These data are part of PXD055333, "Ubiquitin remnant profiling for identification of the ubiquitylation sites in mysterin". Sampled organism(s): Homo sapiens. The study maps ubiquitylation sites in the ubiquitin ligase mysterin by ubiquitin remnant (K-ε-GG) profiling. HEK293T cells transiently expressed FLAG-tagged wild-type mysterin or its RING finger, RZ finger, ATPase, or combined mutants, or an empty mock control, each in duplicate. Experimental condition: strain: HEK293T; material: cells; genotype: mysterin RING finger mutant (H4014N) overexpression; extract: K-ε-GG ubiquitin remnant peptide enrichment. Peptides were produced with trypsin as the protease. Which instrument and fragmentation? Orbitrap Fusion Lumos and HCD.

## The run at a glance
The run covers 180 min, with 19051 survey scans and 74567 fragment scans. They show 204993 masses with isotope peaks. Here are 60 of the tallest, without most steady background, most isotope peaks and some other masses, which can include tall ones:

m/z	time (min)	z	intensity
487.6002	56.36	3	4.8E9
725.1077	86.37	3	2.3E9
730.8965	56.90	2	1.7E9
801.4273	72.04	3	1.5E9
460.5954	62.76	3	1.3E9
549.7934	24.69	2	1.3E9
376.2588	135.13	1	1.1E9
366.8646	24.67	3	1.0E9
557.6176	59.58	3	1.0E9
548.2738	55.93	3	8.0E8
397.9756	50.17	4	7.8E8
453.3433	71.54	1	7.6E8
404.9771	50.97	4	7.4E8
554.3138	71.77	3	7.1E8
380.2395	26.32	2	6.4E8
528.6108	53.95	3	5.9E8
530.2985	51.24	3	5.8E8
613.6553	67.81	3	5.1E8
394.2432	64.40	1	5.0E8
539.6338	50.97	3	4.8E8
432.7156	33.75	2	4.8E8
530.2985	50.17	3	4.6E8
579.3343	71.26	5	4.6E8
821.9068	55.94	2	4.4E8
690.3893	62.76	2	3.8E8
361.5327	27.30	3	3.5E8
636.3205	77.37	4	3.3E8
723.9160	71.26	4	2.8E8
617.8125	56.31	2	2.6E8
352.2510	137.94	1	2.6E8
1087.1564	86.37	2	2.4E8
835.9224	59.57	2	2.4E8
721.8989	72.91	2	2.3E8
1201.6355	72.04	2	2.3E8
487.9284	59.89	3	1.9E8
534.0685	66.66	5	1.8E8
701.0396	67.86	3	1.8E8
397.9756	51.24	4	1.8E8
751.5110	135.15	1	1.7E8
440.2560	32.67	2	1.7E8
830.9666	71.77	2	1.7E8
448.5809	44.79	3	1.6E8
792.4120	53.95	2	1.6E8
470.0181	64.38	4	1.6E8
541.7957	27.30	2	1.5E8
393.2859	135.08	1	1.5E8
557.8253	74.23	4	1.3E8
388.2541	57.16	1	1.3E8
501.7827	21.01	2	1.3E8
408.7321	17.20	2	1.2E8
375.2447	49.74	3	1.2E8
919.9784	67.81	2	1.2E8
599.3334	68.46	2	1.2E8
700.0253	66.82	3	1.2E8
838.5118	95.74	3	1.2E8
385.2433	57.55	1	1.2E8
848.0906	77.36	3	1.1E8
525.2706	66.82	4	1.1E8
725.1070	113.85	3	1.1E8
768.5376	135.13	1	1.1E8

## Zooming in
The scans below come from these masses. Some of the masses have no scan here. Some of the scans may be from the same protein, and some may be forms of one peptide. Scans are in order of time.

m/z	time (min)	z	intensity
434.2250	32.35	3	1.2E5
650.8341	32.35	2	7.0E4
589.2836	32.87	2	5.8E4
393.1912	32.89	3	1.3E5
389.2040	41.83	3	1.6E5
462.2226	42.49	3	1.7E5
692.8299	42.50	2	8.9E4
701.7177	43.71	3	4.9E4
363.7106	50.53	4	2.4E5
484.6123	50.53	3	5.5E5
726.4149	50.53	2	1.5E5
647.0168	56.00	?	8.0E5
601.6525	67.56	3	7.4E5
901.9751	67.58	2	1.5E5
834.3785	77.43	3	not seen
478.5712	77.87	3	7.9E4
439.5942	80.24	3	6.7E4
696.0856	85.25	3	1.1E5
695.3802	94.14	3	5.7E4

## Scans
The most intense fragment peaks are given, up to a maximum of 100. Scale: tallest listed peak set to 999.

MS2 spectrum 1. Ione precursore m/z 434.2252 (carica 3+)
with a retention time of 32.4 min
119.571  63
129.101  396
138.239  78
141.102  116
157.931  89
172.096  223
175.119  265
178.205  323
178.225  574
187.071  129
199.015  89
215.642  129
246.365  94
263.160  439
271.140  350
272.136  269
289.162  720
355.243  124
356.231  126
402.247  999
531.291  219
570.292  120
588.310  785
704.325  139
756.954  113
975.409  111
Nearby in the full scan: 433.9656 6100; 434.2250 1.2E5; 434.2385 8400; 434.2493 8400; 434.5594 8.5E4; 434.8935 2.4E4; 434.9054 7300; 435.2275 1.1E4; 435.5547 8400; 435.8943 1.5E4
ID: LK[GG]NQDGEINR - secure, 99%
From: RING finger protein 214 (RNF214, Q8ND24)
Annotated peaks:
175.12,y1
187.07,int. GE
272.14,y2-NH3
289.16,y2
356.23,b2
402.25,y3
531.29,y4
570.29,y5-H2O
588.31,y5

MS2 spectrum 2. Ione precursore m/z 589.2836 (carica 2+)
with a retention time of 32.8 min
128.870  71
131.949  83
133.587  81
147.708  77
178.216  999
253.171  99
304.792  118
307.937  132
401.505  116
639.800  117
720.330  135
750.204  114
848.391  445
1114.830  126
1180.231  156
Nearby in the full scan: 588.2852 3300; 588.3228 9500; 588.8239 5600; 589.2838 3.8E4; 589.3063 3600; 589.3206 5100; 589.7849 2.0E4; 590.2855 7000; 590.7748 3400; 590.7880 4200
ID: SK[GG]QEWETR - probable, 90%
From: RING finger protein 214 (RNF214, Q8ND24)
Annotated peaks:
720.33,y5
848.39,y6

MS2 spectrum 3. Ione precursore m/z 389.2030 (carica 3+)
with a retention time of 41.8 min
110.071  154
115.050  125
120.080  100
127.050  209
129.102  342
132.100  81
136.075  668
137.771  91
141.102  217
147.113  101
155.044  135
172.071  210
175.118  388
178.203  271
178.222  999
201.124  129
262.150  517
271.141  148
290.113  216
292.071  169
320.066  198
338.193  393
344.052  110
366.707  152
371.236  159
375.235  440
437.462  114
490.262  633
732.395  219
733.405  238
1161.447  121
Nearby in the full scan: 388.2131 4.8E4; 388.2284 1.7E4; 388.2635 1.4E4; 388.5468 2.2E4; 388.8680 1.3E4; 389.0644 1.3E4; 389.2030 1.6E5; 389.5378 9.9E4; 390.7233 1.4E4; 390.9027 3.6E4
ID: GNYVK[GG]DLSR - secure, 99%
From: Carboxy-terminal domain RNA polymerase II polypeptide A small phosphatase 1 (CTDSP1, Q9GZU7) (or a close relative)
Annotated peaks:
136.08,immonium Y
155.04,b2-NH3
172.07,b2
175.12,y1
201.12,int. LS
262.15,y2
366.71,y5^2
375.24,y3
490.26,y4
732.40,y5

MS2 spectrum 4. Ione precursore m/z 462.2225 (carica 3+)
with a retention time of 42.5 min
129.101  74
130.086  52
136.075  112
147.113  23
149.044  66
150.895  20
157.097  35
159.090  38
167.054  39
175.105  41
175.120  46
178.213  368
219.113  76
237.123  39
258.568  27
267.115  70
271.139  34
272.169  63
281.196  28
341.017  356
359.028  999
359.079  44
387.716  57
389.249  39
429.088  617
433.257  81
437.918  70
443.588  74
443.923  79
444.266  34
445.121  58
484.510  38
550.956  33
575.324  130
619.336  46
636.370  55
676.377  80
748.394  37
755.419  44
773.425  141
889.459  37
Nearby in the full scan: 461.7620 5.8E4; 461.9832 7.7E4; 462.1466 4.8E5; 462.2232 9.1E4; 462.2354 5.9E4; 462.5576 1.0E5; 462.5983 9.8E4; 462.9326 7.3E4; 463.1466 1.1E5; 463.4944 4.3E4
ID: TTYMDPTGK[GG]TR - probable, 90%
From: ADP-sugar pyrophosphatase (NUDT5, Q9UKK9)
Annotated peaks:
136.08,immonium Y
175.11,a2
175.12,y1
575.32,y4
676.38,y5
755.42,y6-H2O
773.43,y6

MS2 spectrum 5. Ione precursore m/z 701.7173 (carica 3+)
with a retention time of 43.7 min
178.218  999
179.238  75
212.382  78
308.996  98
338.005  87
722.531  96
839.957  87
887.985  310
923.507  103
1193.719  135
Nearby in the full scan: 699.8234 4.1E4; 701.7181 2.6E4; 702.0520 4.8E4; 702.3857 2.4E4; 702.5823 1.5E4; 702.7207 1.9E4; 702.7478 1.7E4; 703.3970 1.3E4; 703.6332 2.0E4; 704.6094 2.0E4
ID: KEAPPMEK[GG]PEVVKTHLR - outside chance, 35%; or KEAPPMEKPEVVK[GG]THLR - outside chance, 20%
From: Small ribosomal subunit protein uS19 (RPS15, P62841), if the peptide is right
Annotated peaks, assuming the first:
839.96,b14^2
887.99,y14^2
923.51,y15^2

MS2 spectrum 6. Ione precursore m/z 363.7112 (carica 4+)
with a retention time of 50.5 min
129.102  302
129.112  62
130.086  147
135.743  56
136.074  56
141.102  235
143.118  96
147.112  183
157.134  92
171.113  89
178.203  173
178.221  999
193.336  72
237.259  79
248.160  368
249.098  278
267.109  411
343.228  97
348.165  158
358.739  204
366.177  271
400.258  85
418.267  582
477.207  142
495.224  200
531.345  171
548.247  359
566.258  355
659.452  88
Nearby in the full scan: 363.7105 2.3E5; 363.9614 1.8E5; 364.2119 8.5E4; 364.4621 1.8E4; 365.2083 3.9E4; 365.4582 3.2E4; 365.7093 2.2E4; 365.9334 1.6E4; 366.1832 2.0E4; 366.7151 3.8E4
ID: EHVEAIK[GG]IGLTK - secure, 99%
From: Outer kinetochore KNL1 complex subunit ZWINT (ZWINT, O95229)
Annotated peaks:
129.10,y1-H2O
130.09,y1-NH3
143.12,int. IG-CO
147.11,y1
171.11,int. IG
248.16,y2
249.10,b2-H2O
267.11,b2
348.17,b3-H2O
366.18,b3
400.26,y4-H2O
418.27,y4
477.21,b4-H2O
495.22,b4
531.35,y5
548.25,b5-H2O
566.26,b5

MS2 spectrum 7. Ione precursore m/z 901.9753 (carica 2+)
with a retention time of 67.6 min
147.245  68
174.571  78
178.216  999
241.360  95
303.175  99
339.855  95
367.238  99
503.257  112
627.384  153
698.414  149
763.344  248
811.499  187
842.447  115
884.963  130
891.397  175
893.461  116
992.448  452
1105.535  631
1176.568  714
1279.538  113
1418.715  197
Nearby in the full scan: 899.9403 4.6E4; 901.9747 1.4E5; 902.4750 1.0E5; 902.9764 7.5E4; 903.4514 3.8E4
ID: IGLTK[GG]ALTQMEEAQR - secure, 99%
From: Outer kinetochore KNL1 complex subunit ZWINT (ZWINT, O95229)
Annotated peaks:
303.18,y2
367.24,b4-H2O
503.26,y4
627.38,b5
698.41,b6
763.34,y6
811.50,b7
891.40,y7
893.46,p-NH3^2
992.45,y8
1105.54,y9
1176.57,y10
1418.72,y11

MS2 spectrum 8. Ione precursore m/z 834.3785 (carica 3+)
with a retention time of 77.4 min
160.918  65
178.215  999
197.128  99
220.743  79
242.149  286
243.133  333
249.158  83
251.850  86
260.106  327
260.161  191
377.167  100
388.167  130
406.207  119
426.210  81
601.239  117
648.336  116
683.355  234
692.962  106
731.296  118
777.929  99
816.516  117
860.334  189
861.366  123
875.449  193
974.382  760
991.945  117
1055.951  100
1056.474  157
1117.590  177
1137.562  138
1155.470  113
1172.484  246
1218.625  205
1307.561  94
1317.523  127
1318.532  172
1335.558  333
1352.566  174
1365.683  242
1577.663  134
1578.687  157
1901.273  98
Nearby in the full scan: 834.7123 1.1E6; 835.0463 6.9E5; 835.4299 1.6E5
ID: MQNHGYENPTYK[GG]YLEQMQI - secure, 99%
From: Amyloid beta precursor like protein 2 (APLP2, Q06481)
Annotated peaks:
242.15,y2-H2O
243.13,y2-NH3
260.11,b2
260.16,y2
388.17,int. QMQ
406.21,int. YK[GG]
648.34,int. K[GG]YLE
731.30,b6
860.33,b7
974.38,b8
991.95,b15^2
1155.47,b10-NH3
1172.48,b10
1317.52,b11-H2O
1318.53,b11-NH3
1335.56,b11
1577.66,b12

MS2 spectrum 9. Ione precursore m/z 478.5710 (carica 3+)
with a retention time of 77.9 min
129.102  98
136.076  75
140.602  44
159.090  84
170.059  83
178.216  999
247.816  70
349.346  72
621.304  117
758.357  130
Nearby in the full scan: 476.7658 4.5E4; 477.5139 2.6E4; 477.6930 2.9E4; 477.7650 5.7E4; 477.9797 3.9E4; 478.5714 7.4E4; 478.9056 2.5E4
ID: WYVNLHSLMDR - uncertain, 60%
From: Endonuclease domain-containing 1 protein (ENDOD1, O94919), if the peptide is right
Annotated peaks:
136.08,immonium Y
159.09,immonium W
621.30,y5
758.36,y6

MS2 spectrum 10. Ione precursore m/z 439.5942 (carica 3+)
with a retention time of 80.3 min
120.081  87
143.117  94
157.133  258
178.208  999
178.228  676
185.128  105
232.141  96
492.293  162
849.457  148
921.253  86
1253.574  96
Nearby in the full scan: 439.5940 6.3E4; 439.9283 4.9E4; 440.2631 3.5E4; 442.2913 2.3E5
ID: ALLGLDK[GG]FLGR - probable, 90%
From: Rab11 family-interacting protein 1 (RAB11FIP1, Q6WKZ4)
Annotated peaks:
120.08,immonium F
157.13,a2
185.13,b2
232.14,y2
492.29,y4
849.46,y6

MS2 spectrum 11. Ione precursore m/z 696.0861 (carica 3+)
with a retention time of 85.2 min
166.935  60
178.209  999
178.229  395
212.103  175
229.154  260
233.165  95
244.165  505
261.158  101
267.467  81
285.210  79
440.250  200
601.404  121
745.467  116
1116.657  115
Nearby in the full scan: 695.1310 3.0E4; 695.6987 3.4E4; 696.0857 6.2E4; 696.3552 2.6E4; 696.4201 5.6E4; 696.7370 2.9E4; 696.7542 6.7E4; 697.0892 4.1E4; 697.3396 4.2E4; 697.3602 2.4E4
ID: KLFLVQLQEK[GG]ALFAVPK - favoured, 80%; or K[GG]LFLVQLQEKALFAVPK - outside chance, 10%
From: Cleavage and polyadenylation specificity factor subunit 5 (NUDT21, O43809)
Annotated peaks, assuming the first:
244.17,y2
601.40,b5
745.47,y7
1116.66,y9

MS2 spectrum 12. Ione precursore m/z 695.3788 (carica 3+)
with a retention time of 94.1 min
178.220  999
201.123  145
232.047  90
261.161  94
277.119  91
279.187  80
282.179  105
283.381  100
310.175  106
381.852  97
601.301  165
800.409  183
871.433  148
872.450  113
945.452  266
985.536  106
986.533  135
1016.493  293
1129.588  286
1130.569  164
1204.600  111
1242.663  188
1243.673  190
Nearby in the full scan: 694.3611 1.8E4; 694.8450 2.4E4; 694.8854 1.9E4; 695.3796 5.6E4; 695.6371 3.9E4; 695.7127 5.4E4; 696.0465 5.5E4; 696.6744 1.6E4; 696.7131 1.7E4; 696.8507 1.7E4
ID: ISVAAASK[GG]LLANMVYQYK - probable, 90%
From: Proteasome subunit beta type-5 (PSMB5, P28074)
Annotated peaks:
201.12,b2
282.18,b3-H2O
310.18,y2
601.30,y4
945.45,y7
1016.49,y8
1129.59,y9
1242.66,y10
1243.67,y10 isotope

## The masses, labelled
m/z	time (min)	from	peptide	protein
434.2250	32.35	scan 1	LK[GG]NQDGEINR	RNF214
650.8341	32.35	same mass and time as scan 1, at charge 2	LK[GG]NQDGEINR	RNF214
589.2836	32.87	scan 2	SK[GG]QEWETR	RNF214
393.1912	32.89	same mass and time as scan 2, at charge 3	SK[GG]QEWETR	RNF214
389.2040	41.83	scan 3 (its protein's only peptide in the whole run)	GNYVK[GG]DLSR	CTDSP1 (or a close relative) (rests on one peptide)
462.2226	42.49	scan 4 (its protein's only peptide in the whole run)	TTYMDPTGK[GG]TR	NUDT5 (rests on one peptide)
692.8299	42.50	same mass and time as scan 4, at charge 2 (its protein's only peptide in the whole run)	TTYMDPTGK[GG]TR	NUDT5 (rests on one peptide)
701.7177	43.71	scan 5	KEAPPMEK[GG]PEVVKTHLR (only a guess)	RPS15, if the peptide is right
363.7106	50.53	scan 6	EHVEAIK[GG]IGLTK	ZWINT
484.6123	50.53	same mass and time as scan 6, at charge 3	EHVEAIK[GG]IGLTK	ZWINT
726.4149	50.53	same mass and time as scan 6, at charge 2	EHVEAIK[GG]IGLTK	ZWINT
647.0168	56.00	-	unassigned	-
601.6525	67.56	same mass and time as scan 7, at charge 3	IGLTK[GG]ALTQMEEAQR	ZWINT
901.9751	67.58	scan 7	IGLTK[GG]ALTQMEEAQR	ZWINT
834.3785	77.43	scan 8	MQNHGYENPTYK[GG]YLEQMQI	APLP2
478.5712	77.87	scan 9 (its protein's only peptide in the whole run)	WYVNLHSLMDR (uncertain)	ENDOD1, if the peptide is right (rests on one peptide)
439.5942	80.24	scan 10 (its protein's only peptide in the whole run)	ALLGLDK[GG]FLGR	RAB11FIP1 (rests on one peptide)
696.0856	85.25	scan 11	KLFLVQLQEK[GG]ALFAVPK (site uncertain)	NUDT21
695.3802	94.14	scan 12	ISVAAASK[GG]LLANMVYQYK	PSMB5

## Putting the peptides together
- Scans 1 and 2: 2 peptides of RING finger protein 214 (RNF214, Q8ND24). These scans cover residues 330-339 and 393-400 of its 703 residues.
- Scans 6 and 7: 2 peptides of Outer kinetochore KNL1 complex subunit ZWINT (ZWINT, O95229). These scans cover residues 105-126 of its 277 residues.